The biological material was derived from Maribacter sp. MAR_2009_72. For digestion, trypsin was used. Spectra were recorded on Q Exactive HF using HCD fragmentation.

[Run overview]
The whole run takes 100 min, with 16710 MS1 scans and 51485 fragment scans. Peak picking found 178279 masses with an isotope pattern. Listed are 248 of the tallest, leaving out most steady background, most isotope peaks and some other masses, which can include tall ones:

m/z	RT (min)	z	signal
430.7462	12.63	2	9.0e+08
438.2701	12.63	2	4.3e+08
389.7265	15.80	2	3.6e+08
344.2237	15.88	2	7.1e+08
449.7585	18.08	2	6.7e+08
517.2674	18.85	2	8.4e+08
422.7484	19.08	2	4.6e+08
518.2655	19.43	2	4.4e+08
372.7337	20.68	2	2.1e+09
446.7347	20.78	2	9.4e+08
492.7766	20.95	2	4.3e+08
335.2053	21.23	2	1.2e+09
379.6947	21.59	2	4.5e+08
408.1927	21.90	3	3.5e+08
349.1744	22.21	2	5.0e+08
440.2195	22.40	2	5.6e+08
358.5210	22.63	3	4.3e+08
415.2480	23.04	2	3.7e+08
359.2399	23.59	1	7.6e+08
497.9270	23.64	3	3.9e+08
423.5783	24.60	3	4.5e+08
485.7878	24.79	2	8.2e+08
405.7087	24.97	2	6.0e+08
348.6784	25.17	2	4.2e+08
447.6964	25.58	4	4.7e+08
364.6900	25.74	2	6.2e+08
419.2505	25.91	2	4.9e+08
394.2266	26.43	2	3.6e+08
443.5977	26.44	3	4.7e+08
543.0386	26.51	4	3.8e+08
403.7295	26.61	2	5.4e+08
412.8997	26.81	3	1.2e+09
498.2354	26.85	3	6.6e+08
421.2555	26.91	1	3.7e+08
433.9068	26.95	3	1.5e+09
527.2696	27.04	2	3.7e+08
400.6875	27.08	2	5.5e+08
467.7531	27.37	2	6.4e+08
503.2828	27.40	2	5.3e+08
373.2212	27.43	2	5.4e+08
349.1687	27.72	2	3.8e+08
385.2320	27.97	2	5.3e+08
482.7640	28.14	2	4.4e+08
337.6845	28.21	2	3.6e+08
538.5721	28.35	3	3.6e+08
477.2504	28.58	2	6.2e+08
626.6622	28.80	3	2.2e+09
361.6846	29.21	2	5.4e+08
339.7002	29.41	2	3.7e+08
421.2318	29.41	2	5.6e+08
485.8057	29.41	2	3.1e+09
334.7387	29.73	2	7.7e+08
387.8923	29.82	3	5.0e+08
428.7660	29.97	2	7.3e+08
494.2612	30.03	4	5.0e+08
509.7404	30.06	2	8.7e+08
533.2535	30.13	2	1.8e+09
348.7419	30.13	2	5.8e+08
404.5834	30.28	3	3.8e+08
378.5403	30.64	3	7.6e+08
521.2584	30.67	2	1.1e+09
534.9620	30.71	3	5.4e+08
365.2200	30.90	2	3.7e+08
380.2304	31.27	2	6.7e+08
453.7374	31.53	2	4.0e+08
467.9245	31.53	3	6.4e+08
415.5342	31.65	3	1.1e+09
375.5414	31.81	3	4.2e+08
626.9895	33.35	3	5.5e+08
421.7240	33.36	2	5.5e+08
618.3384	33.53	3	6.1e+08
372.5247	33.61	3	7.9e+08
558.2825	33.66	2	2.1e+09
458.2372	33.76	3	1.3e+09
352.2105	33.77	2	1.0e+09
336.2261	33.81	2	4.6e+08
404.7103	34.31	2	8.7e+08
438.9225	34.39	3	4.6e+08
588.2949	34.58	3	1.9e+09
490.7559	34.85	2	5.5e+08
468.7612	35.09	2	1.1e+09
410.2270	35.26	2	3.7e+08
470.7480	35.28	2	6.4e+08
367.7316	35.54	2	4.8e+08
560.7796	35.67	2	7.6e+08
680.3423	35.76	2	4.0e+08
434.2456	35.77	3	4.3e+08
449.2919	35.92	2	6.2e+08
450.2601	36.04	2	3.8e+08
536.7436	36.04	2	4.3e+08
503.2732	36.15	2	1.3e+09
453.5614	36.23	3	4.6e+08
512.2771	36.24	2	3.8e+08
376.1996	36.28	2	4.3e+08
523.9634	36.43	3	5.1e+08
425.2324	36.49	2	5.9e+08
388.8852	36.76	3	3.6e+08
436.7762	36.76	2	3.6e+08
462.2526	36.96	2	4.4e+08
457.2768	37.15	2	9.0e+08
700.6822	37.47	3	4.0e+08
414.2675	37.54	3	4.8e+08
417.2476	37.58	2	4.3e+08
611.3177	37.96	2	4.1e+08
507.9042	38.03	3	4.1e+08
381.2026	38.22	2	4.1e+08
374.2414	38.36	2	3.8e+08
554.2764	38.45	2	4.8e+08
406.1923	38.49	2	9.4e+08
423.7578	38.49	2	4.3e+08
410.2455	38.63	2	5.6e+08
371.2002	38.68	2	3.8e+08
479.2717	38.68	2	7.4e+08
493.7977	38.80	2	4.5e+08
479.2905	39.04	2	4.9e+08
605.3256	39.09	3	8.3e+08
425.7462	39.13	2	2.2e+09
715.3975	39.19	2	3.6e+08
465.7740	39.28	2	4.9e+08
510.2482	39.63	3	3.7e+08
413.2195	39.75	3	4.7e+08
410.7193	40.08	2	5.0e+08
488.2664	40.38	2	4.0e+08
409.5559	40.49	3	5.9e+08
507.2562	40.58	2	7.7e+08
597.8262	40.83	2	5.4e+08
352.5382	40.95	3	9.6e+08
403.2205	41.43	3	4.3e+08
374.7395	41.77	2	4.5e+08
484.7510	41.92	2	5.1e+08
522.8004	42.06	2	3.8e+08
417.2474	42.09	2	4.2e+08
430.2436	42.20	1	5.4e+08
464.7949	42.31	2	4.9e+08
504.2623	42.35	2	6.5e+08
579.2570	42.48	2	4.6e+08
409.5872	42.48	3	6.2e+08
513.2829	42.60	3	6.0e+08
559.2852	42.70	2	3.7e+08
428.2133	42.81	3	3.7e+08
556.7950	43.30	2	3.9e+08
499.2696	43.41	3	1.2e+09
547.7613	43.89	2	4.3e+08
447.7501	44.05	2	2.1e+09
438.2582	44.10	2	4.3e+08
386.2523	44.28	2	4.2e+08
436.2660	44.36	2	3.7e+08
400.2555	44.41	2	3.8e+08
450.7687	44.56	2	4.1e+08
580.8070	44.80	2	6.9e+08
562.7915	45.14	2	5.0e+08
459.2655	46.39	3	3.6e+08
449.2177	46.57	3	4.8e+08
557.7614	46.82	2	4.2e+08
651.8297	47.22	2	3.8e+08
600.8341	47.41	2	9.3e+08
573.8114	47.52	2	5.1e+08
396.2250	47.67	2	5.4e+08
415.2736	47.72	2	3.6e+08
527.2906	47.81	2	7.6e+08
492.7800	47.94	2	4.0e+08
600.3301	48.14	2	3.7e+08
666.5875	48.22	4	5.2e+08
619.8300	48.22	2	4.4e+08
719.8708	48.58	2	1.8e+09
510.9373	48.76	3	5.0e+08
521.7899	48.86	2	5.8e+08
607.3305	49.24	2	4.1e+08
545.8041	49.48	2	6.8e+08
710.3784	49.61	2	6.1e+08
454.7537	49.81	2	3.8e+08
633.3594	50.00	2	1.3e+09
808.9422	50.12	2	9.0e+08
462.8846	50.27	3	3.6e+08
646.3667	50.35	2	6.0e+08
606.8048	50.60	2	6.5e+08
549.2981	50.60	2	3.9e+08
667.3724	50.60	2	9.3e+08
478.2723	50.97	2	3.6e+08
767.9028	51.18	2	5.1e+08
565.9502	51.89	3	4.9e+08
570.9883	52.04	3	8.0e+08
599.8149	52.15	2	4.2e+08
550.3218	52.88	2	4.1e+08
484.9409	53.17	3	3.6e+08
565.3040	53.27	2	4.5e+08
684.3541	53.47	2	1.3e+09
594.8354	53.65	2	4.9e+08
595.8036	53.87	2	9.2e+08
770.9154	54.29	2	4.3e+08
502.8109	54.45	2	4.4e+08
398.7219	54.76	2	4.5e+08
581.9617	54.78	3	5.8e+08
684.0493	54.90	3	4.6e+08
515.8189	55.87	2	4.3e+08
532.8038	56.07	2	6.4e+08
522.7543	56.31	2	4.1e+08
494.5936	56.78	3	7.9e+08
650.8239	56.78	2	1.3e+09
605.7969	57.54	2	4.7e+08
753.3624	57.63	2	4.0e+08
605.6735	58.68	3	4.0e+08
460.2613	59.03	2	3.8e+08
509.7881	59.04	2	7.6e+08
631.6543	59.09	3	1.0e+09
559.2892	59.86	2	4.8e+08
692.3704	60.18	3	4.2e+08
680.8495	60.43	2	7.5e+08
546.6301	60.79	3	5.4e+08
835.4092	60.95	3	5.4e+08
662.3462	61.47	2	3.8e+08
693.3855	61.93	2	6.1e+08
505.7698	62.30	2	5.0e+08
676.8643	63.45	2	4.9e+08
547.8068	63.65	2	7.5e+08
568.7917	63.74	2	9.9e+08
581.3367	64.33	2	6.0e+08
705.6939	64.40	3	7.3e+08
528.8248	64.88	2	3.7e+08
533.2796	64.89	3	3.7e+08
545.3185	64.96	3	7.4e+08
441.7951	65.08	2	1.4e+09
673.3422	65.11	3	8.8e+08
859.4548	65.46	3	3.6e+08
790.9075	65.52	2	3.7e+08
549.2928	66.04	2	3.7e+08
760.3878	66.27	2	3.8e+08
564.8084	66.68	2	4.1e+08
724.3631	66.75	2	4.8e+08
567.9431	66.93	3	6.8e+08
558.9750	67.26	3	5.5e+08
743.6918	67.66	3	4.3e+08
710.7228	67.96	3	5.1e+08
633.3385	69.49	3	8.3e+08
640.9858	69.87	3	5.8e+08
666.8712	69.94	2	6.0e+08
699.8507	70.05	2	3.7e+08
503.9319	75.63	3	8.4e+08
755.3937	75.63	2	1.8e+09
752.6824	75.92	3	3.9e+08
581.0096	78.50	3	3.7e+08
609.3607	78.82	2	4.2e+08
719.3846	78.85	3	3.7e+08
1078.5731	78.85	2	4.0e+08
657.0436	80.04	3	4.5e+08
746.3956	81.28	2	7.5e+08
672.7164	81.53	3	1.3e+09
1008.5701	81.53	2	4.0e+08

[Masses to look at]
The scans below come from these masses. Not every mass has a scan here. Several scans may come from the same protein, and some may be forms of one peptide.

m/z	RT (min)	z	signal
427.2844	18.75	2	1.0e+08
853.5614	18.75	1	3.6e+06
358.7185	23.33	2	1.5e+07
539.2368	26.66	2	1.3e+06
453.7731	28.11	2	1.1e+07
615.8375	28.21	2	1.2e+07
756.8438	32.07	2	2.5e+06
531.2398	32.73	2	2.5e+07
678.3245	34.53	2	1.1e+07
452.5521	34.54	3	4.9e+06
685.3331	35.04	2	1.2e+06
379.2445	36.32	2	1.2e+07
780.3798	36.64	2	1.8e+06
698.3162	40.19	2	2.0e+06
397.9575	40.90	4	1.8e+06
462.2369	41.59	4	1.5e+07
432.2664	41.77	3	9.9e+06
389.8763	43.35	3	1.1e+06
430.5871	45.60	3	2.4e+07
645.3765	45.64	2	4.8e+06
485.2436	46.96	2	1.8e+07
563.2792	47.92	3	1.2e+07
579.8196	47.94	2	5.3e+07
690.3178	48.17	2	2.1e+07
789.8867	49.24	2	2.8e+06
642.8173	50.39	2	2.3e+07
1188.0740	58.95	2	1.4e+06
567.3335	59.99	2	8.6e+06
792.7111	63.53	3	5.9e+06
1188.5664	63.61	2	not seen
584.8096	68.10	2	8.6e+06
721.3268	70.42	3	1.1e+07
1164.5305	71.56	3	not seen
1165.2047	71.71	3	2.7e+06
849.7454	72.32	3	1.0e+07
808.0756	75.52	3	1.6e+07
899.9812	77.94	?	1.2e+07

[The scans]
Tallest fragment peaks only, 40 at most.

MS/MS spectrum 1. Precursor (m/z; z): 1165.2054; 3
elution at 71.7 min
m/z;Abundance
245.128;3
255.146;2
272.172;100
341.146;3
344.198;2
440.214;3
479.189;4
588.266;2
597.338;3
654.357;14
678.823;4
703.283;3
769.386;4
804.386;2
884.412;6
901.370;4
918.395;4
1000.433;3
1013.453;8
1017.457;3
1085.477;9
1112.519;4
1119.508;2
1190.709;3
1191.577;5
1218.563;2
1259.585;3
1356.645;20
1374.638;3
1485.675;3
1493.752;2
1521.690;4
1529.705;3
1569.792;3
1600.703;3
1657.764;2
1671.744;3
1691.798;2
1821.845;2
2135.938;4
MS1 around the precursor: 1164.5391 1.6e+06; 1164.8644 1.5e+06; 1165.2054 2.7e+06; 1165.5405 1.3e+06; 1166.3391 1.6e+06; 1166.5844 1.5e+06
Ion assignments: 272.17: y(2) +PR; 597.34: y(5) +PLD; 654.36: y(6) +G; 769.39: y(7) +D; 884.41: y(8) +D; 1013.45: y(9) +E; 1112.52: y(10) +V; 1356.65: y(12) +PF; 678.82: y(12)++; 1485.68: y(13) +E; 1600.70: y(14) +D; 1671.74: y(15) +A; 479.19: b(4); 918.40: b(8); 1017.46: b(9) +V; 1259.59: b(11) +KN; 1374.64: b(12) +D; 1521.69: b(13) +F; 1691.80: b(15) +GL; 2135.94: b(19); 255.15: y(2)-NH3; 901.37: b(8)-NH3; 1000.43: b(9)-NH3; 245.13: PF internal; 341.15: NPE internal; 344.20: PFV internal; 440.21: PENV internal; 588.27: PFVED internal
Sequence: SYNNPENVVKNDFGLEADEPFVEDDGPLDPR isolated at M+2 (very high, 99%)

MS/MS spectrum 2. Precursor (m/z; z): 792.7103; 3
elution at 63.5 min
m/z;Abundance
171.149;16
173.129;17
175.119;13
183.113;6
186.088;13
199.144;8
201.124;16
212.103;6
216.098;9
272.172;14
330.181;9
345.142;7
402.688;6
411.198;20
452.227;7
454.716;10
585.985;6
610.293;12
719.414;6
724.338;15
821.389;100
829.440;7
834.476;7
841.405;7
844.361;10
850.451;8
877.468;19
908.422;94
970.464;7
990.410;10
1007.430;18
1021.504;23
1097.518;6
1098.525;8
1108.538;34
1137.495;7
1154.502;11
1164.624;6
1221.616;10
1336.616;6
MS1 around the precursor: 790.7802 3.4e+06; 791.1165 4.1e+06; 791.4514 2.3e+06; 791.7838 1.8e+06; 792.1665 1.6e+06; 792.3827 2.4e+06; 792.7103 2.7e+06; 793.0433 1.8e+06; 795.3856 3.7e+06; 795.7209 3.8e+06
Ion assignments: 175.12: y(1) +R; 452.23: y(3) +YN; 610.29: y(5) +SA; 724.34: y(6) +N; 821.39: y(7) +P; 411.20: y(7)++; 908.42: y(8) +S; 454.72: y(8)++; 1021.50: y(9) +I; 1108.54: y(10) +S; 1221.62: y(11) +L; 199.14: b(2) +VV; 844.36: b(8); 1007.43: b(9) +Y; 1154.50: b(10) +F; 402.69: y(7)-NH3++; 990.41: b(9)-NH3; 1336.62: b(12)-H2O; 171.15: a(2); 173.13: VT-CO internal; 183.11: VT-H2O internal; 201.12: VT internal; 212.10: PN internal; 216.10: TN internal; 345.14: TNE internal
Sequence: VVTNEN[Deamidated]GEYFLSISPNSAYNR isolated at M+1 (moderate, 75%); VVTN[Deamidated]ENGEYFLSISPNSAYNR isolated at M+1 (very low, 15%)

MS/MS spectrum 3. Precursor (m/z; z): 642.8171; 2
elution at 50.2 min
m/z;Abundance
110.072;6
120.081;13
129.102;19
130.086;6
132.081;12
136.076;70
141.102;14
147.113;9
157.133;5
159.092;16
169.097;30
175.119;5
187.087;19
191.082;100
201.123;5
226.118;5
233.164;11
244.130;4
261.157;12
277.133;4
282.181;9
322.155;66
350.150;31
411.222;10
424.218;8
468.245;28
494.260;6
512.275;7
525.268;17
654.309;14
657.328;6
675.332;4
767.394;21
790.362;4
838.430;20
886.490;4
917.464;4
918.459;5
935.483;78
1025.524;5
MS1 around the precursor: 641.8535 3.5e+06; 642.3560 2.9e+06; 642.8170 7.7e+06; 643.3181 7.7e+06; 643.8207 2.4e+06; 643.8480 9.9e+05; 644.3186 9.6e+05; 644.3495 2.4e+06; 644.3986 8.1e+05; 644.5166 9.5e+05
Ion assignments: 147.11: y(1) +K; 261.16: y(2) +N; 424.22: y(3) +Y; 525.27: y(4) +T; 654.31: y(5) +E; 767.39: y(6) +I; 838.43: y(7) +A; 935.48: y(8) +P; 468.25: y(8)++; 350.15: b(2) +YW; 129.10: y(1)-H2O; 130.09: y(1)-NH3; 244.13: y(2)-NH3; 917.46: y(8)-H2O; 918.46: y(8)-NH3; 322.16: a(2); 141.10: PA-CO internal; 169.10: PA internal; 282.18: PAI internal; 411.22: PAIE internal; 512.28: PAIET internal; 675.33: PAIETY internal; 136.08: immonium Y; 159.09: immonium W
Sequence: YWPAIETYNK (very high, 99%)
Protein: Uncharacterized protein (CJ263_02965, A0A223V1Y4, Maribacter cobaltidurans)

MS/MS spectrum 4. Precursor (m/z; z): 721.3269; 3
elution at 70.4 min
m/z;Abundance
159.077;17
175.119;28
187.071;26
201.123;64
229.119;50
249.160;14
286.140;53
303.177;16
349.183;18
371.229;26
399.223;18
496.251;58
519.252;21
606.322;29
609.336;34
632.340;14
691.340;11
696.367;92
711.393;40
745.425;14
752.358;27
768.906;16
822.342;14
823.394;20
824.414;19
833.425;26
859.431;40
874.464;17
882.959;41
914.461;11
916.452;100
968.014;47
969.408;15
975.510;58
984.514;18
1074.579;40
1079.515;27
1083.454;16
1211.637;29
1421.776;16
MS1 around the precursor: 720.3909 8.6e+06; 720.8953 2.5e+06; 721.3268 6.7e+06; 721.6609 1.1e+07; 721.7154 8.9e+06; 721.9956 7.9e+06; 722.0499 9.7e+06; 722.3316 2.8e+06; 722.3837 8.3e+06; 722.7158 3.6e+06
Ion assignments: 175.12: y(1) +R; 349.18: y(3) +SS; 496.25: y(4) +F; 609.34: y(5) +L; 696.37: y(6) +S; 859.43: y(7) +Y; 916.45: y(8) +G; 1079.52: y(9) +Y; 187.07: b(2) +GE; 822.34: b(7); 969.41: b(8) +F; 1083.45: b(9) +N; 159.08: a(2)
Sequence: GEMDKFNFNYGYSLFSSR (very high, 99%)
Protein: a variant or close relative of Uncharacterized protein (CJ263_02965, A0A223V1Y4, Maribacter cobaltidurans)
Apparently also in the isolation window: VEGLVEDPIHVTEIITAGDR, 3+, precursor 721.72. Ions: 229.12: b(2); 286.14: b(3); 399.22: b(4); 519.25: y(5); 632.34: y(6); 745.43: y(7); 874.46: y(8); 975.51: y(9); 1074.58: y(10); 1211.64: y(11); 1421.78: y(13)

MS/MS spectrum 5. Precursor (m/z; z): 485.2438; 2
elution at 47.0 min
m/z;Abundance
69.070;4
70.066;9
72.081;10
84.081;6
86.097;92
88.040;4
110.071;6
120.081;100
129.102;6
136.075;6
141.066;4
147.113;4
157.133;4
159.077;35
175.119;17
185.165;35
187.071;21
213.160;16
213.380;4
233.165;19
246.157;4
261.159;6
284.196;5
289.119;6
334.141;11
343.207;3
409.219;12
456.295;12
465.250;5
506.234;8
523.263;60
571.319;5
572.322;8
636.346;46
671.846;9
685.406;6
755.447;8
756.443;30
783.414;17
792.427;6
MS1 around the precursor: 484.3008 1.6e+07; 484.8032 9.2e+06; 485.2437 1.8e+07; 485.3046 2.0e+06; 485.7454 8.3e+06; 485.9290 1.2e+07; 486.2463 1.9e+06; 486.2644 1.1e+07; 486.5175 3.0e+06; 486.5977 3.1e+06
Ion assignments: 175.12: y(1) +R; 246.16: y(2) +A; 409.22: y(3) +Y; 523.26: y(4) +N; 636.35: y(5) +L; 783.41: y(6) +F; 187.07: b(2) +DA; 334.14: b(3) +F; 506.23: y(4)-NH3; 88.04: a(1); 159.08: a(2); 233.17: FL-CO internal; 261.16: FL internal; 86.10: immonium L/I; 120.08: immonium F; 136.08: immonium Y
Sequence: DAFLNYAR (very high, 99%)
Protein: Uncharacterized protein (CJ263_02965, A0A223V1Y4, Maribacter cobaltidurans)
Apparently also in the isolation window: IVALDLPAR, 2+, precursor 484.30. Ions: 213.16: b(2); 284.20: b(3); 343.21: y(3); 456.30: y(4); 571.32: y(5)

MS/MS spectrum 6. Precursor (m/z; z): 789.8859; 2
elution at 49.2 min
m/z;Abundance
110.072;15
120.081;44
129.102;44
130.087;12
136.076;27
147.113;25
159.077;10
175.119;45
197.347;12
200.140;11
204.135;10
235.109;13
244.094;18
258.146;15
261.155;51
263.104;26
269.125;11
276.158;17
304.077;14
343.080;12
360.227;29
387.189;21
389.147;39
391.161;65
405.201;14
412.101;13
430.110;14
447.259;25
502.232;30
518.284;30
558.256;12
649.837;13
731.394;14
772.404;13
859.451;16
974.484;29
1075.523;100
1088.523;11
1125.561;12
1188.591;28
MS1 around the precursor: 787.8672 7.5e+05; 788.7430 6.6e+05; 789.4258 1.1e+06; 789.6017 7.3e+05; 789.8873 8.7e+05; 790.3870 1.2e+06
Ion assignments: 147.11: y(1) +K; 276.16: y(2) +E; 405.20: y(3) +E; 518.28: y(4) +L; 731.39: y(6) +NV; 859.45: y(7) +Q; 974.48: y(8) +D; 1075.52: y(9) +T; 1188.59: y(10) +I; 263.10: b(2) +FD; 391.16: b(3) +Q; 129.10: y(1)-H2O; 130.09: y(1)-NH3; 258.15: y(2)-H2O; 387.19: y(3)-H2O; 649.84: y(11)-H2O++; 235.11: a(2); 244.09: DQ internal; 120.08: immonium F
Sequence: FDQITDQNVLEEK (very high, 99%)
Protein: Uncharacterized protein (CJ263_02965, A0A223V1Y4, Maribacter cobaltidurans)

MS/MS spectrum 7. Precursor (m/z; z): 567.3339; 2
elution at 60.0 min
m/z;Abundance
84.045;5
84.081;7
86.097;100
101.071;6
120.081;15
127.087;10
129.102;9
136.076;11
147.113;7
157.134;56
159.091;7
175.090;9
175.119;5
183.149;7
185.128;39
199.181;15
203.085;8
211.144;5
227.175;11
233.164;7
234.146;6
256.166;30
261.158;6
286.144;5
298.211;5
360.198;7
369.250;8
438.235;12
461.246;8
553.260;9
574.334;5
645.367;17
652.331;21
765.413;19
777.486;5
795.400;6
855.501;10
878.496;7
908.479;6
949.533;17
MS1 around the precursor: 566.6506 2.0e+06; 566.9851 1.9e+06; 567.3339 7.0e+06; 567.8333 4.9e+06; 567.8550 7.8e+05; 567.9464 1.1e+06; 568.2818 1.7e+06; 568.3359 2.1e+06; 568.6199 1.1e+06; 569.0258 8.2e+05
Ion assignments: 147.11: y(1) +K; 765.41: y(6); 878.50: y(7) +I; 949.53: y(8) +A; 185.13: b(2) +IA; 256.17: b(3) +A; 369.25: b(4) +I; 129.10: y(1)-H2O; 157.13: a(2); 84.05: immonium E-H2O; 84.08: immonium K-NH3; 86.10: immonium L/I; 136.08: immonium Y
Sequence: IAAINVEIYK (low, 60%)
Protein: Type II glyceraldehyde-3-phosphate dehydrogenase (V1I91_09605, A0ABU7IUM5, Maribacter cobaltidurans), if the peptide is right

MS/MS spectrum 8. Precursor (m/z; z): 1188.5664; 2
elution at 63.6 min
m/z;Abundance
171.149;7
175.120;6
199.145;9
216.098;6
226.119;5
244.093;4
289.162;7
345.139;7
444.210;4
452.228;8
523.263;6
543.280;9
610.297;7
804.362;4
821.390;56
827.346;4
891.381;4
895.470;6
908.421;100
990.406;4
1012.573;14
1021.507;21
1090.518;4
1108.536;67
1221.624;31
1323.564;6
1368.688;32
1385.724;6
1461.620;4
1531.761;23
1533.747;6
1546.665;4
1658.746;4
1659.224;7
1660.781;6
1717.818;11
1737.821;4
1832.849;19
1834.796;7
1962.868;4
Ion assignments: 175.12: y(1) +R; 289.16: y(2) +N; 452.23: y(3) +Y; 523.26: y(4) +A; 610.30: y(5) +S; 821.39: y(7) +PN; 908.42: y(8) +S; 1021.51: y(9) +I; 1108.54: y(10) +S; 1221.62: y(11) +L; 1368.69: y(12) +F; 1531.76: y(13) +Y; 1660.78: y(14) +E; 1717.82: y(15) +G; 1832.85: y(16) +N[Deamidated]; 199.15: b(2) +VV; 543.28: b(5) +TNE; 804.36: y(7)-NH3; 1090.52: y(10)-H2O; 827.35: b(8)-NH3; 990.41: b(9)-NH3; 171.15: a(2); 216.10: TN internal; 244.09: NE internal; 345.14: TNE internal; 444.21: VTNE internal
Sequence: VVTNEN[Deamidated]GEYFLSISPNSAYNR isolated at M+1 (high, 90%)

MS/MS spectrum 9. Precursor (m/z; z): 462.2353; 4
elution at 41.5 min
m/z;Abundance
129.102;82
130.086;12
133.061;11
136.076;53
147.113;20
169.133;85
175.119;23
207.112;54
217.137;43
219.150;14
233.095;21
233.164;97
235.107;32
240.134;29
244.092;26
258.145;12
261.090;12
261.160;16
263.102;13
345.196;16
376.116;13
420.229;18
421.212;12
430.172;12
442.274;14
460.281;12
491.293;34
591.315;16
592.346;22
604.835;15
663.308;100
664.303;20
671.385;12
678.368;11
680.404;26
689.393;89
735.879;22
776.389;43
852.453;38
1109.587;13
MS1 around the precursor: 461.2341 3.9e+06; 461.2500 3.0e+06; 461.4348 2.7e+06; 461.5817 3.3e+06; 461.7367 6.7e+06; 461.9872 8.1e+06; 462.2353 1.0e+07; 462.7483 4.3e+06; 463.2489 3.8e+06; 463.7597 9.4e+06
Ion assignments: 175.12: y(1) +R; 491.29: y(4) +STK; 592.35: y(5) +T; 689.39: y(6) +P; 345.20: y(6)++; 852.45: y(7) +Y; 1109.59: y(9) +EK; 604.84: y(10)++ +V; 678.37: y(11)++ +F; 735.88: y(12)++ +D; 671.39: y(6)-H2O; 217.14: a(2); 376.12: MED internal; 136.08: immonium Y
Sequence: LMEDFVEKYPTSTKR isolated at M+2 (very high, 99%)
Protein: Uncharacterized protein (CJ263_02965, A0A223V1Y4, Maribacter cobaltidurans)

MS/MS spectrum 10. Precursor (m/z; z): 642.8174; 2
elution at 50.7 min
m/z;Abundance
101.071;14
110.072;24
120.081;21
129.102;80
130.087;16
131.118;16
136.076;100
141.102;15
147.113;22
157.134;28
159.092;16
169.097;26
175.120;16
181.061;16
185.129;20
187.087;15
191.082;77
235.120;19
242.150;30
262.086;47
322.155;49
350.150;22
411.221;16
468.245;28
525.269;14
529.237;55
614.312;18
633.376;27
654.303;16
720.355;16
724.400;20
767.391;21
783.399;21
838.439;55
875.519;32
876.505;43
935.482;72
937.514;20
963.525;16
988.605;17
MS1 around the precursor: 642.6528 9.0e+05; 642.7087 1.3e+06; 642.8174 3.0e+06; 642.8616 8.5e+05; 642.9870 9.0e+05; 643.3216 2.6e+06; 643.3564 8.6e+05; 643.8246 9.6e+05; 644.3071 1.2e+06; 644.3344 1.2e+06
Same precursor as scan 3. Shared peaks include that scan's b(2), y(1), y(4), y(5), y(6), y(7), y(8) and y(8)++.
Ion assignments: 147.11: y(1) +K; 525.27: y(4) +TYN; 654.30: y(5) +E; 767.39: y(6) +I; 838.44: y(7) +A; 935.48: y(8) +P; 468.25: y(8)++; 350.15: b(2) +YW; 129.10: y(1)-H2O; 130.09: y(1)-NH3; 322.16: a(2); 411.22: PAIE internal; 136.08: immonium Y; 159.09: immonium W
Sequence: YWPAIETYNK (very high, 99%)
Protein: Uncharacterized protein (CJ263_02965, A0A223V1Y4, Maribacter cobaltidurans)

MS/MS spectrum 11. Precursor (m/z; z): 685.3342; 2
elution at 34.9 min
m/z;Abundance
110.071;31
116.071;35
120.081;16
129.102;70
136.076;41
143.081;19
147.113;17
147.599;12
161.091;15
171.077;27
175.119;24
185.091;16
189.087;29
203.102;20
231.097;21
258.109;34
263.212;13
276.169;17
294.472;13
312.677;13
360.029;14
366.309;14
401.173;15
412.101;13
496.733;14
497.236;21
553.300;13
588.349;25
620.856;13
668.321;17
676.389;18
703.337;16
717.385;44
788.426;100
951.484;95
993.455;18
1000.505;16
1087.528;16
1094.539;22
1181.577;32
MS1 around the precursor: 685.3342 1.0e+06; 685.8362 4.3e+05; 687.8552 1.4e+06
Ion assignments: 175.12: y(1) +R; 276.17: y(2) +T; 588.35: y(5) +QAL; 717.39: y(6) +E; 788.43: y(7) +A; 951.48: y(8) +Y; 203.10: b(2) +TT; 185.09: b(2)-H2O; 401.17: b(4)-H2O; 136.08: immonium Y
Sequence: TTSEYAEQALTR (very high, 99%)
Protein: Uncharacterized protein (CJ263_02965, A0A223V1Y4, Maribacter cobaltidurans)

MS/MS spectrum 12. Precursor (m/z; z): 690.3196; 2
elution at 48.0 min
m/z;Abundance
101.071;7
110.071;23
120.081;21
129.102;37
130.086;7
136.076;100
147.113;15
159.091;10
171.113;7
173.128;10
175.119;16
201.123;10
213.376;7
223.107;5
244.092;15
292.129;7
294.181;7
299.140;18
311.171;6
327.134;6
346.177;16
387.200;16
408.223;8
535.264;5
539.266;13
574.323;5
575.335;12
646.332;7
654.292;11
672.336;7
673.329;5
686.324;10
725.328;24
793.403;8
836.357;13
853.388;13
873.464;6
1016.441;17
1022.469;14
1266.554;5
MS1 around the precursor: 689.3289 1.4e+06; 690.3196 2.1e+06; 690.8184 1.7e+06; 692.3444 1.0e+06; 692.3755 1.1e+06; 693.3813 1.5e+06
Ion assignments: 147.11: y(1) +K; 294.18: y(2) +F; 408.22: y(3) +N; 539.27: y(4) +M; 654.29: y(5) +D; 725.33: y(6) +A; 853.39: y(7) +Q; 1016.44: y(8) +Y; 1266.55: y(10) +SY; 201.12: b(2) +LS; 129.10: y(1)-H2O; 130.09: y(1)-NH3; 836.36: y(7)-NH3; 346.18: b(3)-H2O; 173.13: a(2); 292.13: YQ internal; 299.14: YY-CO internal; 327.13: YY internal; 101.07: immonium Q; 120.08: immonium F; 136.08: immonium Y
Sequence: LSYYQADMNFK (very high, 99%)
Protein: Uncharacterized protein (CJ263_02965, A0A223V1Y4, Maribacter cobaltidurans)

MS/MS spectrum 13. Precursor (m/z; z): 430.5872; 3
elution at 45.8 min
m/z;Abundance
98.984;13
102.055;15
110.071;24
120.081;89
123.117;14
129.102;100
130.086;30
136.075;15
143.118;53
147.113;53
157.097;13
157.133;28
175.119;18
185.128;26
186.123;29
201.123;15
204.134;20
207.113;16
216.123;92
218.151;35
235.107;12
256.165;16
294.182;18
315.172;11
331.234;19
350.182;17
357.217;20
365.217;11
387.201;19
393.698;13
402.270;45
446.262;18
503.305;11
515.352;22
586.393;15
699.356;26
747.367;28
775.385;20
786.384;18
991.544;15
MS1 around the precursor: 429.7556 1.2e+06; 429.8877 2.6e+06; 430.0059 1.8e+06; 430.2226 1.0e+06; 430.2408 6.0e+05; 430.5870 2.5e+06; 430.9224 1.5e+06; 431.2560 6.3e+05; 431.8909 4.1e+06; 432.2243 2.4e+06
Ion assignments: 147.11: y(1) +K; 218.15: y(2) +A; 331.23: y(3) +L; 402.27: y(4) +A; 515.35: y(5) +I; 586.39: y(6) +A; 991.54: y(9) +FEE; 775.39: b(7); 129.10: y(1)-H2O; 130.09: y(1)-NH3; 201.12: y(2)-NH3; 143.12: a(2); 256.17: AIA internal; 102.06: immonium E; 120.08: immonium F
Sequence: LGKFEEAIALAK (very high, 99%)
Protein: Uncharacterized protein (CJ263_02965, A0A223V1Y4, Maribacter cobaltidurans)

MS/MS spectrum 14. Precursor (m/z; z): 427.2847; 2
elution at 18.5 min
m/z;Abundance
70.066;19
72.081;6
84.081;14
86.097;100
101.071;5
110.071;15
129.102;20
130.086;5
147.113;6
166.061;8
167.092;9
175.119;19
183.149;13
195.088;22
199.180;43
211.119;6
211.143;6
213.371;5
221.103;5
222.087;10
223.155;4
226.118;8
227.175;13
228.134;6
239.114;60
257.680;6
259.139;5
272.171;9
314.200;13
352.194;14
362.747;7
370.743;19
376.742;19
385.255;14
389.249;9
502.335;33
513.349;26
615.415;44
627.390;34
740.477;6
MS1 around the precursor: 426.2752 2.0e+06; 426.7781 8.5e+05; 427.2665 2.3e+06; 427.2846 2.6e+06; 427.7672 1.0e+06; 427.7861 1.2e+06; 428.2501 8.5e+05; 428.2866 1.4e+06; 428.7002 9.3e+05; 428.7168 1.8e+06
Ion assignments: 175.12: y(1) +R; 272.17: y(2) +P; 385.26: y(3) +L; 513.35: y(4) +K; 627.39: y(5) +N; 314.20: y(5)++; 740.48: y(6) +I; 370.74: y(6)++; 227.18: b(2) +II; 199.18: a(2); 183.15: LP-CO internal; 211.14: LP internal; 228.13: IN internal; 70.07: immonium P; 84.08: immonium K-NH3; 86.10: immonium L/I
Sequence: IINKLPR (very high, 99%)

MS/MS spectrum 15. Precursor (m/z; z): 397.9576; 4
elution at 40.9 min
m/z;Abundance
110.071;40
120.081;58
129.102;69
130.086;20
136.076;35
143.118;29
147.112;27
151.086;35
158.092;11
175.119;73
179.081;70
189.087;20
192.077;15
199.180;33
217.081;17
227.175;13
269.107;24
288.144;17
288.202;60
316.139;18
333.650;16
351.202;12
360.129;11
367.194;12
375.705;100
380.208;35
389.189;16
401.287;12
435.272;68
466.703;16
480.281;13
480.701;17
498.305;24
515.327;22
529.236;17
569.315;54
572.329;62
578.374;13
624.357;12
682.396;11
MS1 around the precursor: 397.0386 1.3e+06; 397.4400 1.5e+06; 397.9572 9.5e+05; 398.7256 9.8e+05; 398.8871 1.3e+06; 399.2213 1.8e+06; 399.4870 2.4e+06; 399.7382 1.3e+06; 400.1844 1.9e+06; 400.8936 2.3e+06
Ion assignments: 175.12: y(1) +R; 288.20: y(2) +L; 401.29: y(3) +I; 515.33: y(4) +N; 269.11: b(2) +MH; 480.70: b(8)++; 158.09: y(1)-NH3; 498.31: y(4)-NH3; 110.07: immonium H; 136.08: immonium Y
Sequence: MHAGREDYINILR isolated at M+1 (very high, 99%)

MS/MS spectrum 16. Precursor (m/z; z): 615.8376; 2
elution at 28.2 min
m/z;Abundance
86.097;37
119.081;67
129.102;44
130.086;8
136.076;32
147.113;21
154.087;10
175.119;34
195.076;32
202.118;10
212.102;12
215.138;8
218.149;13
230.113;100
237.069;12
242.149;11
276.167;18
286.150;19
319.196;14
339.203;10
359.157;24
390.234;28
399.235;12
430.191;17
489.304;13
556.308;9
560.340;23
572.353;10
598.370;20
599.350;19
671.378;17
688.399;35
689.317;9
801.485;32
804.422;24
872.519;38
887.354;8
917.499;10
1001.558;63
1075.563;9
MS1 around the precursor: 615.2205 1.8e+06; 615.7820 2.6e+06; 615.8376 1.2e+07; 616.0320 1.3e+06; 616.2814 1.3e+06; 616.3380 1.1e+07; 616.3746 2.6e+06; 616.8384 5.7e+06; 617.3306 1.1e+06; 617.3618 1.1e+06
Ion assignments: 147.11: y(1) +K; 218.15: y(2) +A; 319.20: y(3) +T; 390.23: y(4) +A; 489.30: y(5) +V; 560.34: y(6) +A; 688.40: y(7) +Q; 801.49: y(8) +I; 872.52: y(9) +A; 1001.56: y(10) +E; 230.11: b(2) +TQ; 359.16: b(3) +E; 430.19: b(4) +A; 129.10: y(1)-H2O; 130.09: y(1)-NH3; 671.38: y(7)-NH3; 556.31: y(11)-H2O++; 212.10: b(2)-H2O; 202.12: a(2); 242.15: IQ internal; 86.10: immonium L/I
Sequence: TQEAIQAVATAK (very high, 99%)
Protein: a variant or close relative of Uncharacterized protein (CJ263_02965, A0A223V1Y4, Maribacter cobaltidurans)

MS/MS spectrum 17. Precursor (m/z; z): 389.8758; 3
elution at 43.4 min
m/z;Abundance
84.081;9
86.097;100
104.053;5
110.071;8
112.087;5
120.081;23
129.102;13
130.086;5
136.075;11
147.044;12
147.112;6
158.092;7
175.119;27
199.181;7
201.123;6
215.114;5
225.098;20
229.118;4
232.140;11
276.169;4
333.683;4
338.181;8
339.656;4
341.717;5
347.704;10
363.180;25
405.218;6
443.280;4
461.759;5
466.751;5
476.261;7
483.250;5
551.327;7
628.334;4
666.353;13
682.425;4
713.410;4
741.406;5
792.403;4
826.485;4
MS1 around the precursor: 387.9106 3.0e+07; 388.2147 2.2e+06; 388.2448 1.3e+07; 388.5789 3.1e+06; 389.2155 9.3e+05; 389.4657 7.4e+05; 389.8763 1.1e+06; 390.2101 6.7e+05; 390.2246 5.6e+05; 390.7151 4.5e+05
Ion assignments: -
Sequence: no confident match

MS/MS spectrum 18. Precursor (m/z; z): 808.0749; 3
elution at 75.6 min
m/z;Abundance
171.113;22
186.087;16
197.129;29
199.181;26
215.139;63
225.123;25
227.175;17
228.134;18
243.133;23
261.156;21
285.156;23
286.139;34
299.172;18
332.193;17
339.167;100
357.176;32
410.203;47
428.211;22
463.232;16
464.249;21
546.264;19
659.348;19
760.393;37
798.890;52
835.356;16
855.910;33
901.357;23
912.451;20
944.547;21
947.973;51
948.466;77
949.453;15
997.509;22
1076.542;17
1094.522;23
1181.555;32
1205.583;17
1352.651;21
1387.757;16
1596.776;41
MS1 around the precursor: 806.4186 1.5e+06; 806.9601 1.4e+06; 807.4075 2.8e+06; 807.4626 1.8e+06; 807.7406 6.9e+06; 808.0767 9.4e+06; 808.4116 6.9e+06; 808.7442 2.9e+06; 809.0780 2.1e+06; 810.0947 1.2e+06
Ion assignments: 261.16: y(2) +NK; 332.19: y(3) +A; 463.23: y(4) +M; 835.36: y(7) +DQE; 1076.54: y(9) +KL; 1205.58: y(10) +E; 1352.65: y(11) +F; 1596.78: y(13) +PF; 798.89: y(13)++; 855.91: y(14)++ +N; 912.45: y(15)++ +I; 947.97: y(16)++ +A; 997.51: y(17)++ +V; 243.13: b(2) +EL; 357.18: b(3) +N; 428.21: b(4) +A; 225.12: b(2)-H2O; 339.17: b(3)-H2O; 410.20: b(4)-H2O; 215.14: a(2); 171.11: AV internal; 186.09: NA internal; 228.13: LN internal; 285.16: NAV internal; 299.17: LNA internal; 948.47: y(16)++ isotope
Sequence: ELNAVAINPFFEKLDQEMANK isolated at M+1 (very high, 99%)

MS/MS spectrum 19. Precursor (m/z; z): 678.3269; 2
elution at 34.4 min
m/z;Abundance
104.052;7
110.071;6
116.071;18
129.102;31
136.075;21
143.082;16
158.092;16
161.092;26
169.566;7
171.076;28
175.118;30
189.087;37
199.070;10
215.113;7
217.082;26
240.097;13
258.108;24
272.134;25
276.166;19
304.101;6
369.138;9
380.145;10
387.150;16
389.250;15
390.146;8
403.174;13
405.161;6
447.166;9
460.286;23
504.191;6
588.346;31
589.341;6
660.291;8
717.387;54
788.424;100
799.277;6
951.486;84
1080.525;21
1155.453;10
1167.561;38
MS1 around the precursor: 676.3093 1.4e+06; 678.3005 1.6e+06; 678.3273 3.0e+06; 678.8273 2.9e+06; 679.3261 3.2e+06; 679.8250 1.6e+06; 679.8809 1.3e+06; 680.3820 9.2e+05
Ion assignments: 175.12: y(1) +R; 276.17: y(2) +T; 389.25: y(3) +L; 460.29: y(4) +A; 588.35: y(5) +Q; 717.39: y(6) +E; 788.42: y(7) +A; 951.49: y(8) +Y; 1080.53: y(9) +E; 1167.56: y(10) +S; 189.09: b(2) +ST; 405.16: b(4) +SE; 158.09: y(1)-NH3; 171.08: b(2)-H2O; 258.11: b(3)-H2O; 387.15: b(4)-H2O; 161.09: a(2); 199.07: SE-H2O internal; 217.08: SE internal; 380.15: SEY internal; 136.08: immonium Y
Sequence: STSEYAEQALTR (very high, 99%)
Protein: a variant or close relative of Uncharacterized protein (CJ263_02965, A0A223V1Y4, Maribacter cobaltidurans)

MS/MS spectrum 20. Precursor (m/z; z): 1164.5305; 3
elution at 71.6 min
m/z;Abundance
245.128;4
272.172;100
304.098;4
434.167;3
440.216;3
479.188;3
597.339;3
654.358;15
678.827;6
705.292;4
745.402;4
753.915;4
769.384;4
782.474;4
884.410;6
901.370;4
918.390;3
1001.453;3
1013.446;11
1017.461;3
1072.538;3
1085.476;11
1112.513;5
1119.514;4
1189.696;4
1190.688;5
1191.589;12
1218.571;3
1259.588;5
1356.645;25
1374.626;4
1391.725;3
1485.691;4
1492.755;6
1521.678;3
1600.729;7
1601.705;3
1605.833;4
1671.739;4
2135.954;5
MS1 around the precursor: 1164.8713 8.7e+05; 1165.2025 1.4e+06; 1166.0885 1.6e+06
Ion assignments: 272.17: y(2) +PR; 597.34: y(5) +PLD; 654.36: y(6) +G; 769.38: y(7) +D; 884.41: y(8) +D; 1013.45: y(9) +E; 1112.51: y(10) +V; 1356.65: y(12) +PF; 678.83: y(12)++; 1485.69: y(13) +E; 1600.73: y(14) +D; 1671.74: y(15) +A; 479.19: b(4); 705.29: b(6) +PE; 918.39: b(8) +NV; 1017.46: b(9) +V; 1259.59: b(11) +KN; 1374.63: b(12) +D; 1521.68: b(13) +F; 2135.95: b(19); 901.37: b(8)-NH3; 1601.71: b(29)-H2O++; 245.13: PF internal; 434.17: NDFG internal; 440.22: PENV internal
Sequence: SYNNPENVVKNDFGLEADEPFVEDDGPLDPR (very high, 99%)

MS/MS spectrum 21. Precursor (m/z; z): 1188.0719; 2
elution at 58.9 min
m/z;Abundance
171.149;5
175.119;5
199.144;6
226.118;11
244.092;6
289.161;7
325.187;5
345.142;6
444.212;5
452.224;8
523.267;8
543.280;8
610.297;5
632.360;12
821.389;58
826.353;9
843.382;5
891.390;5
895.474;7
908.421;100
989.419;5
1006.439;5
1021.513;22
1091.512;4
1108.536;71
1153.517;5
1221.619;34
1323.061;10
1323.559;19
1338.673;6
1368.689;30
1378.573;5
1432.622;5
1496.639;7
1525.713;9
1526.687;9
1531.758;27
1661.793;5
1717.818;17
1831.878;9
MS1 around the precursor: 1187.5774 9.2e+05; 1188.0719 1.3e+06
Ion assignments: 175.12: y(1) +R; 289.16: y(2) +N; 452.22: y(3) +Y; 523.27: y(4) +A; 610.30: y(5) +S; 821.39: y(7) +PN; 908.42: y(8) +S; 1021.51: y(9) +I; 1108.54: y(10) +S; 1221.62: y(11) +L; 1368.69: y(12) +F; 1531.76: y(13) +Y; 1717.82: y(15) +GE; 1831.88: y(16) +N; 199.14: b(2) +VV; 543.28: b(5) +TNE; 843.38: b(8) +NGE; 1006.44: b(9) +Y; 1153.52: b(10) +F; 891.39: y(8)-NH3; 1091.51: y(10)-NH3; 826.35: b(8)-NH3; 989.42: b(9)-NH3; 171.15: a(2); 244.09: NE internal; 345.14: TNE internal; 444.21: VTNE internal
Sequence: VVTNENGEYFLSISPNSAYNR isolated at M+1 (very high, 99%)

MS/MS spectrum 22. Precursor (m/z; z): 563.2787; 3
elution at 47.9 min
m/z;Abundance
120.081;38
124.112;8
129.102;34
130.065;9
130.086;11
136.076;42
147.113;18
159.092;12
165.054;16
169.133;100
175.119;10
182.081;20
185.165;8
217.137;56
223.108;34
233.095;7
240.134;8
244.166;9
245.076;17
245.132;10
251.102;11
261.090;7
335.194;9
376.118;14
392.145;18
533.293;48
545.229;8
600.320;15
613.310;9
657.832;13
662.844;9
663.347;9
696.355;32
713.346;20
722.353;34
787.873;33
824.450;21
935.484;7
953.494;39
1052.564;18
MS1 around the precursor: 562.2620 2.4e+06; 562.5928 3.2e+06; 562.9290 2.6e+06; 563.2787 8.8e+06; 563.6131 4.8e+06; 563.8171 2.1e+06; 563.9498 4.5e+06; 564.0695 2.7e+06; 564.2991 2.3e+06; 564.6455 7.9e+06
Ion assignments: 147.11: y(1) +K; 335.19: y(3) +ST; 533.29: y(5) +PT; 696.36: y(6) +Y; 824.45: y(7) +K; 953.49: y(8) +E; 1052.56: y(9) +V; 600.32: y(10)++ +F; 657.83: y(11)++ +D; 722.35: y(12)++ +E; 787.87: y(13)++ +M; 245.13: b(2) +LM; 129.10: y(1)-H2O; 130.09: y(1)-NH3; 159.09: y(3)-H2O++; 935.48: y(8)-H2O; 713.35: y(12)-H2O++; 217.14: a(2); 233.10: ME-CO internal; 245.08: ED internal; 261.09: ME internal; 376.12: MED internal; 392.15: EDF internal; 120.08: immonium F; 136.08: immonium Y
Sequence: LMEDFVEKYPTSTK (very high, 99%)
Protein: Uncharacterized protein (CJ263_02965, A0A223V1Y4, Maribacter cobaltidurans)

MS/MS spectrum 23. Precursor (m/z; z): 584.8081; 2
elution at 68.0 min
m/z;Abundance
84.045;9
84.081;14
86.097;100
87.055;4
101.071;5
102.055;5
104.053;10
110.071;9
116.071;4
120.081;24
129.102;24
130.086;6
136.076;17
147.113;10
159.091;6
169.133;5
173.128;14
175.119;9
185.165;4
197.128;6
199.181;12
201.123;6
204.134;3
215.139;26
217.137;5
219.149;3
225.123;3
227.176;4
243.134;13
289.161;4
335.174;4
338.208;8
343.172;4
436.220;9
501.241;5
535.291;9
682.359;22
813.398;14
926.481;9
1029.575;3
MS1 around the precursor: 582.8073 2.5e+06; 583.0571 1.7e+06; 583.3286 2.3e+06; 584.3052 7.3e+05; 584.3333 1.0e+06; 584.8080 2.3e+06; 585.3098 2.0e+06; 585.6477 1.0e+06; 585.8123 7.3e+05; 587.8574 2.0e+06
Ion assignments: 147.11: y(1) +K; 335.17: y(3) +GM; 436.22: y(4) +T; 535.29: y(5) +V; 682.36: y(6) +F; 813.40: y(7) +M; 926.48: y(8) +L; 243.13: b(2) +EL; 129.10: y(1)-H2O; 130.09: y(1)-NH3; 225.12: b(2)-H2O; 338.21: b(3)-H2O; 102.06: a(1); 215.14: a(2); 173.13: VT-CO internal; 199.18: LL-CO internal; 201.12: VT internal; 227.18: LL internal; 84.05: immonium E-H2O; 84.08: immonium K-NH3; 86.10: immonium L/I; 104.05: immonium M; 120.08: immonium F
Sequence: ELLMFVTGMK (very high, 99%)

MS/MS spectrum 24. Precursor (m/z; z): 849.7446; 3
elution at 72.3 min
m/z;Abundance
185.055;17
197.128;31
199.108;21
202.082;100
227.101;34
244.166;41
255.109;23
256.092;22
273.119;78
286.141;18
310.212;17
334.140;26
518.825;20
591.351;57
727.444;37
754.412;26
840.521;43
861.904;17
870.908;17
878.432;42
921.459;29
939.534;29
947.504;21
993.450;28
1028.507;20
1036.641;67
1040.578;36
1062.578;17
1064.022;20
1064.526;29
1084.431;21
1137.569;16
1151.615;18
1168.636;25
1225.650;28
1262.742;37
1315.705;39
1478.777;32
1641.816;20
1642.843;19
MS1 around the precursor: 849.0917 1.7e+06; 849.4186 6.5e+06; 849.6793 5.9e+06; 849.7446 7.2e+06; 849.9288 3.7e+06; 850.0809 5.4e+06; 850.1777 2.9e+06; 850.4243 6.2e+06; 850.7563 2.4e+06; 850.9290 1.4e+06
Ion assignments: 591.35: y(5); 754.41: y(6) +Y; 939.53: y(8) +GK; 1040.58: y(9) +T; 1168.64: y(10) +Q; 1315.71: y(11) +F; 1478.78: y(12) +Y; 921.46: y(15)++ +AEY; 1028.51: y(17)++ +DV; 1064.02: y(18)++ +A; 1137.57: y(19)++ +F; 202.08: b(2) +NS; 273.12: b(3) +A; 1151.62: y(10)-NH3; 185.06: b(2)-NH3; 255.11: b(3)-H2O; 256.09: b(3)-NH3; 286.14: ADV internal; 334.14: FAD internal; 1064.53: y(18)++ isotope
Sequence: NSAFADVAEYYFQTGKYPYALK isolated at M+1 (high, 90%)

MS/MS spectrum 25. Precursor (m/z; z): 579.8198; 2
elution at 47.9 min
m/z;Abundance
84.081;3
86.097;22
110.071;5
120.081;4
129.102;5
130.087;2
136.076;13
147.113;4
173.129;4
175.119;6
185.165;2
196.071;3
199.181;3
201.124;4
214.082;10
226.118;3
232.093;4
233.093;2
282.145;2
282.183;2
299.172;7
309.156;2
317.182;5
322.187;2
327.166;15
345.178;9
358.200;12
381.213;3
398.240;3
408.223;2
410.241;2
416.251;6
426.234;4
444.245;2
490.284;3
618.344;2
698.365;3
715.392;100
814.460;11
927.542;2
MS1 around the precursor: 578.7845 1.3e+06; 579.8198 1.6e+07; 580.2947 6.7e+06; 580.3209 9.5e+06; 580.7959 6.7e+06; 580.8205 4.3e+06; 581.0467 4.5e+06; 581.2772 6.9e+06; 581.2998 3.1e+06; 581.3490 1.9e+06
Ion assignments: 175.12: y(1) +R; 490.28: y(4) +ALM; 618.34: y(5) +Q; 715.39: y(6) +P; 358.20: y(6)++; 814.46: y(7) +V; 927.54: y(8) +L; 232.09: b(3) +GSS; 345.18: b(4) +L; 444.25: b(5) +V; 698.37: y(6)-NH3; 214.08: b(3)-H2O; 327.17: b(4)-H2O; 426.23: b(5)-H2O; 317.18: a(4); 416.25: a(5); 173.13: SL-CO internal; 201.12: SL internal; 226.12: PQ internal; 410.24: PQAL internal; 86.10: immonium L/I
Sequence: GSSLVPQALMR (very high, 99%)
Protein: Uncharacterized protein (CJ263_02965, A0A223V1Y4, Maribacter cobaltidurans)

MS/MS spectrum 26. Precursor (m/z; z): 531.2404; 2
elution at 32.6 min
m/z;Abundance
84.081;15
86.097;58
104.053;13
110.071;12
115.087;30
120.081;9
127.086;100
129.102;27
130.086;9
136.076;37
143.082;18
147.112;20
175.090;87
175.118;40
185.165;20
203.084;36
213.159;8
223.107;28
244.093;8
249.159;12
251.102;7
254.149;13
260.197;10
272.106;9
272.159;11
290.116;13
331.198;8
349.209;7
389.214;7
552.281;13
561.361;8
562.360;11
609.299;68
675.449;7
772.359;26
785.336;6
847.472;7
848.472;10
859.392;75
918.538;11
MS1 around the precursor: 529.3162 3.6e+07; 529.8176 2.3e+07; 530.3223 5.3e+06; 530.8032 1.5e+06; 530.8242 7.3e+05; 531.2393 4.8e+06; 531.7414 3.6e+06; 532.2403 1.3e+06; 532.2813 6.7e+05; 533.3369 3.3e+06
Ion assignments: 175.12: y(1) +R; 389.21: y(3) +VD; 552.28: y(4) +Y; 609.30: y(5) +G; 772.36: y(6) +Y; 859.39: y(7) +S; 203.08: b(2) +AM; 290.12: b(3) +S; 272.11: b(3)-H2O; 175.09: a(2); 223.11: SY-CO internal; 251.10: SY internal; 104.05: immonium M; 136.08: immonium Y
Sequence: AMSYGYVDR (very high, 99%)
Protein: a variant or close relative of Uncharacterized protein (CJ263_02965, A0A223V1Y4, Maribacter cobaltidurans)

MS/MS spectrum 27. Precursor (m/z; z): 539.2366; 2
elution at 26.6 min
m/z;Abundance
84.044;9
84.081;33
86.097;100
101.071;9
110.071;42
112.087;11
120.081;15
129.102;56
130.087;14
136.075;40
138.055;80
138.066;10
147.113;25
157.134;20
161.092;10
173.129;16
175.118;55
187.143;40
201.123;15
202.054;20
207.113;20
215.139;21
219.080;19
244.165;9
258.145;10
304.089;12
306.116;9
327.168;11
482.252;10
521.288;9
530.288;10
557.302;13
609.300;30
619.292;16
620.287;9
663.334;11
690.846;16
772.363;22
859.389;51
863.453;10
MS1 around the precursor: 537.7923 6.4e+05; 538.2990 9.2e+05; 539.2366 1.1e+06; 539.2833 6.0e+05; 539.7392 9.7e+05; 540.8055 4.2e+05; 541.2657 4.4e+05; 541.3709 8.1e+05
Relative to scan 26, this peptide measures about 15.99 Da heavier. The peaks in common include that scan's y(1), y(5), y(6) and y(7). Moved by the same mass: scan 26's b(2) to 219.08, b(3) to 306.12.
Ion assignments: 175.12: y(1) +R; 609.30: y(5); 772.36: y(6) +Y; 859.39: y(7) +S; 219.08: b(2) +AM[Oxidation]; 306.12: b(3) +S; 112.09: immonium R-NH3; 136.08: immonium Y
Sequence: AM[Oxidation]SYGYVDR (very high, 99%)
Protein: a variant or close relative of Uncharacterized protein (CJ263_02965, A0A223V1Y4, Maribacter cobaltidurans)

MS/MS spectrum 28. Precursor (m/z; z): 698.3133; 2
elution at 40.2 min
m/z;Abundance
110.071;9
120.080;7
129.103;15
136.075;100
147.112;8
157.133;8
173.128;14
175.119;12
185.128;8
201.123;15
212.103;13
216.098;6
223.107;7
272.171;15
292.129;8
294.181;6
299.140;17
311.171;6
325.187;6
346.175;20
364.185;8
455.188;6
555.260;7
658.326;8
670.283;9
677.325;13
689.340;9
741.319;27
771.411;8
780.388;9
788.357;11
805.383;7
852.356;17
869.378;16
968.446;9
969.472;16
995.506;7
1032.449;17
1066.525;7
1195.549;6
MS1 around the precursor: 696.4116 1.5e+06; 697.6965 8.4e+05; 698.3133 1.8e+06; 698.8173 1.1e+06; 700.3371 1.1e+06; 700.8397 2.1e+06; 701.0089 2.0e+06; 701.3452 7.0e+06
Compared with scan 12, this peptide measures about 15.99 Da heavier. Recurring here: that scan's b(2), y(1) and y(2). Shifted by that mass: that scan's y(4) to 555.26, y(5) to 670.28, y(6) to 741.32, y(7) to 869.38, y(8) to 1032.45.
Ion assignments: 147.11: y(1) +K; 294.18: y(2) +F; 555.26: y(4) +M[Oxidation]N; 670.28: y(5) +D; 741.32: y(6) +A; 869.38: y(7) +Q; 1032.45: y(8) +Y; 201.12: b(2) +LS; 364.19: b(3) +Y; 129.10: y(1)-H2O; 677.33: y(6)-CH4SO; 805.38: y(7)-CH4SO; 852.36: y(7)-NH3; 968.45: y(8)-CH4SO; 346.18: b(3)-H2O; 173.13: a(2); 292.13: YQ internal; 455.19: YYQ internal; 120.08: immonium F; 136.08: immonium Y
Sequence: LSYYQADM[Oxidation]NFK (very high, 99%)
Protein: Uncharacterized protein (CJ263_02965, A0A223V1Y4, Maribacter cobaltidurans)

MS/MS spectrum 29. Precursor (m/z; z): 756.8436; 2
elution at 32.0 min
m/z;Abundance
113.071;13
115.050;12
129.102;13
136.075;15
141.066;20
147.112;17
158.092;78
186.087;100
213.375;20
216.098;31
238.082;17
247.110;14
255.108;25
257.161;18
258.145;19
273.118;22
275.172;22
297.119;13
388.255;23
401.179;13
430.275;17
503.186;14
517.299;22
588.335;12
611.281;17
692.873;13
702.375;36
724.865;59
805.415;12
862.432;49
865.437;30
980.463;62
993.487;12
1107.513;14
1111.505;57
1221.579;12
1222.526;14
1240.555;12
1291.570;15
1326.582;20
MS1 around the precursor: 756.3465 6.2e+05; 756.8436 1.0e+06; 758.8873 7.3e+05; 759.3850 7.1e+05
Ion assignments: 147.11: y(1) +K; 275.17: y(2) +Q; 388.26: y(3) +I; 517.30: y(4) +E; 588.34: y(5) +A; 702.38: y(6) +N; 1111.51: y(9) +M[Oxidation]DF; 1326.58: y(11) +SQ; 186.09: b(2) +NA; 273.12: b(3) +S; 401.18: b(4) +Q; 129.10: y(1)-H2O; 257.16: y(2)-H2O; 258.15: y(2)-NH3; 1222.53: y(10)-NH3; 611.28: y(10)-H2O++; 255.11: b(3)-H2O; 158.09: a(2); 216.10: SQ internal
Sequence: NASQM[Oxidation]DFNAEIQK isolated at M+1 (very high, 99%)
Protein: Uncharacterized protein (CJ263_02965, A0A223V1Y4, Maribacter cobaltidurans)

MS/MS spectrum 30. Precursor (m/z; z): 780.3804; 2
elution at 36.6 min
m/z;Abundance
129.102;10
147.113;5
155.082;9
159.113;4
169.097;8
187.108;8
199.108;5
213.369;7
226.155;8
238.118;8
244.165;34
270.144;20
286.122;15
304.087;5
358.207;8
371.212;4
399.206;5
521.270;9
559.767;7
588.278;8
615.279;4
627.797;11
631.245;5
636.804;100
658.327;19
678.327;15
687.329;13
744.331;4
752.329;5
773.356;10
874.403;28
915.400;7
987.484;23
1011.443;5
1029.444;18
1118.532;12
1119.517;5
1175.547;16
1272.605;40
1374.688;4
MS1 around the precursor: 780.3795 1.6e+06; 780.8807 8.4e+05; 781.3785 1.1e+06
Ion assignments: 147.11: y(1) +K; 244.17: y(2) +P; 358.21: y(3) +N; 521.27: y(4) +Y; 658.33: y(5) +H; 773.36: y(6) +D; 874.40: y(7) +T; 987.48: y(8) +L; 1118.53: y(9) +M; 559.77: y(9)++; 1175.55: y(10) +G; 588.28: y(10)++; 1272.61: y(11) +P; 636.80: y(11)++; 687.33: y(12)++ +T; 187.11: b(2) +VS; 129.10: y(1)-H2O; 226.16: y(2)-H2O; 627.80: y(11)-H2O++; 678.33: y(12)-H2O++; 169.10: b(2)-H2O; 270.14: b(3)-H2O; 159.11: a(2); 155.08: PG internal; 199.11: TP internal; 286.12: PGM internal; 399.21: PGML internal; 615.28: PGMLTD internal
Sequence: VSTPGMLTDHYNPK (very high, 99%)

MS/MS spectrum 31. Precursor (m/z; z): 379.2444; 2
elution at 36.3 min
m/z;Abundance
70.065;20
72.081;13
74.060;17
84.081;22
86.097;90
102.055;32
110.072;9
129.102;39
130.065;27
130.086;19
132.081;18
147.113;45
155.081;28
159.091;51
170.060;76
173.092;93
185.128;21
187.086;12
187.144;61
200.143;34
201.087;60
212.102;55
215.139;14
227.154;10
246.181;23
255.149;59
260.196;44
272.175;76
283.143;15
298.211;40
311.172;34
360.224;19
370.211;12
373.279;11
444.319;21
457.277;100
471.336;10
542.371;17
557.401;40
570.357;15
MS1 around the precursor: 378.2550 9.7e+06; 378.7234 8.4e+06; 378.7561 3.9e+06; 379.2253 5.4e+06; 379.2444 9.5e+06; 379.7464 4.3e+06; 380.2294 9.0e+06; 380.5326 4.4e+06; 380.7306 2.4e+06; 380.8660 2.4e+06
Ion assignments: 147.11: y(1) +K; 260.20: y(2) +I; 373.28: y(3) +I; 444.32: y(4) +A; 557.40: y(5) +L; 201.09: b(2) +AE; 129.10: y(1)-H2O; 130.09: y(1)-NH3; 173.09: a(2); 298.21: LAI internal; 84.08: immonium K-NH3; 86.10: immonium L/I; 102.06: immonium E
Sequence: AELAIIK (very high, 98%)
Protein: Uncharacterized protein (CJ263_02965, A0A223V1Y4, Maribacter cobaltidurans)

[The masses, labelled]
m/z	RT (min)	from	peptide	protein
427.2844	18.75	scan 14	IINKLPR	-
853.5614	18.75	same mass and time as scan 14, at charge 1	IINKLPR	-
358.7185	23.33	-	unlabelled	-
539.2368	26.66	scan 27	AM[Oxidation]SYGYVDR	a variant or close relative of Uncharacterized protein (A0A223V1Y4)
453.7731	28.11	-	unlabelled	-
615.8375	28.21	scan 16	TQEAIQAVATAK	a variant or close relative of Uncharacterized protein (A0A223V1Y4)
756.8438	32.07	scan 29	NASQM[Oxidation]DFNAEIQK isolated at M+1	Uncharacterized protein (A0A223V1Y4)
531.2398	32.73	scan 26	AMSYGYVDR	a variant or close relative of Uncharacterized protein (A0A223V1Y4)
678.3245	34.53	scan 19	STSEYAEQALTR	a variant or close relative of Uncharacterized protein (A0A223V1Y4)
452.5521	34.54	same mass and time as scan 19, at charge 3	STSEYAEQALTR	a variant or close relative of Uncharacterized protein (A0A223V1Y4)
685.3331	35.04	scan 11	TTSEYAEQALTR	Uncharacterized protein (A0A223V1Y4)
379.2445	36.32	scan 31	AELAIIK	Uncharacterized protein (A0A223V1Y4)
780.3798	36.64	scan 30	VSTPGMLTDHYNPK	-
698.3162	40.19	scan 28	LSYYQADM[Oxidation]NFK	Uncharacterized protein (A0A223V1Y4)
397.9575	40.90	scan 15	MHAGREDYINILR isolated at M+1	-
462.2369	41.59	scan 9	LMEDFVEKYPTSTKR isolated at M+2	Uncharacterized protein (A0A223V1Y4)
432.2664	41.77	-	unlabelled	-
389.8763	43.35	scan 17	unlabelled	-
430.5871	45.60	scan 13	LGKFEEAIALAK	Uncharacterized protein (A0A223V1Y4)
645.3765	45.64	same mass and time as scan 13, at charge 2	LGKFEEAIALAK	Uncharacterized protein (A0A223V1Y4)
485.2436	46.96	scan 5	DAFLNYAR	Uncharacterized protein (A0A223V1Y4)
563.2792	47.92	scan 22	LMEDFVEKYPTSTK	Uncharacterized protein (A0A223V1Y4)
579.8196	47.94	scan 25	GSSLVPQALMR	Uncharacterized protein (A0A223V1Y4)
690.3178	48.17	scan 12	LSYYQADMNFK	Uncharacterized protein (A0A223V1Y4)
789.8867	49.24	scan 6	FDQITDQNVLEEK	Uncharacterized protein (A0A223V1Y4)
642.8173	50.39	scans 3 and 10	YWPAIETYNK	Uncharacterized protein (A0A223V1Y4)
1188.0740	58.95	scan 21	VVTNENGEYFLSISPNSAYNR isolated at M+1	-
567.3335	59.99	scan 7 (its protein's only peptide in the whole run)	IAAINVEIYK (uncertain)	Type II glyceraldehyde-3-phosphate dehydrogenase (A0ABU7IUM5), if the peptide is right (rests on one peptide)
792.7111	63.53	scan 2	VVTNEN[Deamidated]GEYFLSISPNSAYNR isolated at M+1 (uncertain)	-
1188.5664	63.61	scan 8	VVTNEN[Deamidated]GEYFLSISPNSAYNR isolated at M+1	-
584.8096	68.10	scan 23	ELLMFVTGMK	-
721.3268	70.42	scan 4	GEMDKFNFNYGYSLFSSR	a variant or close relative of Uncharacterized protein (A0A223V1Y4)
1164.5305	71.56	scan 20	SYNNPENVVKNDFGLEADEPFVEDDGPLDPR	-
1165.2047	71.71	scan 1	SYNNPENVVKNDFGLEADEPFVEDDGPLDPR isolated at M+2	-
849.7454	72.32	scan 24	NSAFADVAEYYFQTGKYPYALK isolated at M+1	-
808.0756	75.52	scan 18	ELNAVAINPFFEKLDQEMANK isolated at M+1	-
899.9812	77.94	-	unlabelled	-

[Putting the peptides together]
- Scans 3, 4, 5, 6, 9, 10, 11, 12, 13, 16, 19, 22, 25, 26, 27, 28, 29 and 31: 15 peptides of Uncharacterized protein (CJ263_02965, A0A223V1Y4, Maribacter cobaltidurans) or of its close relatives.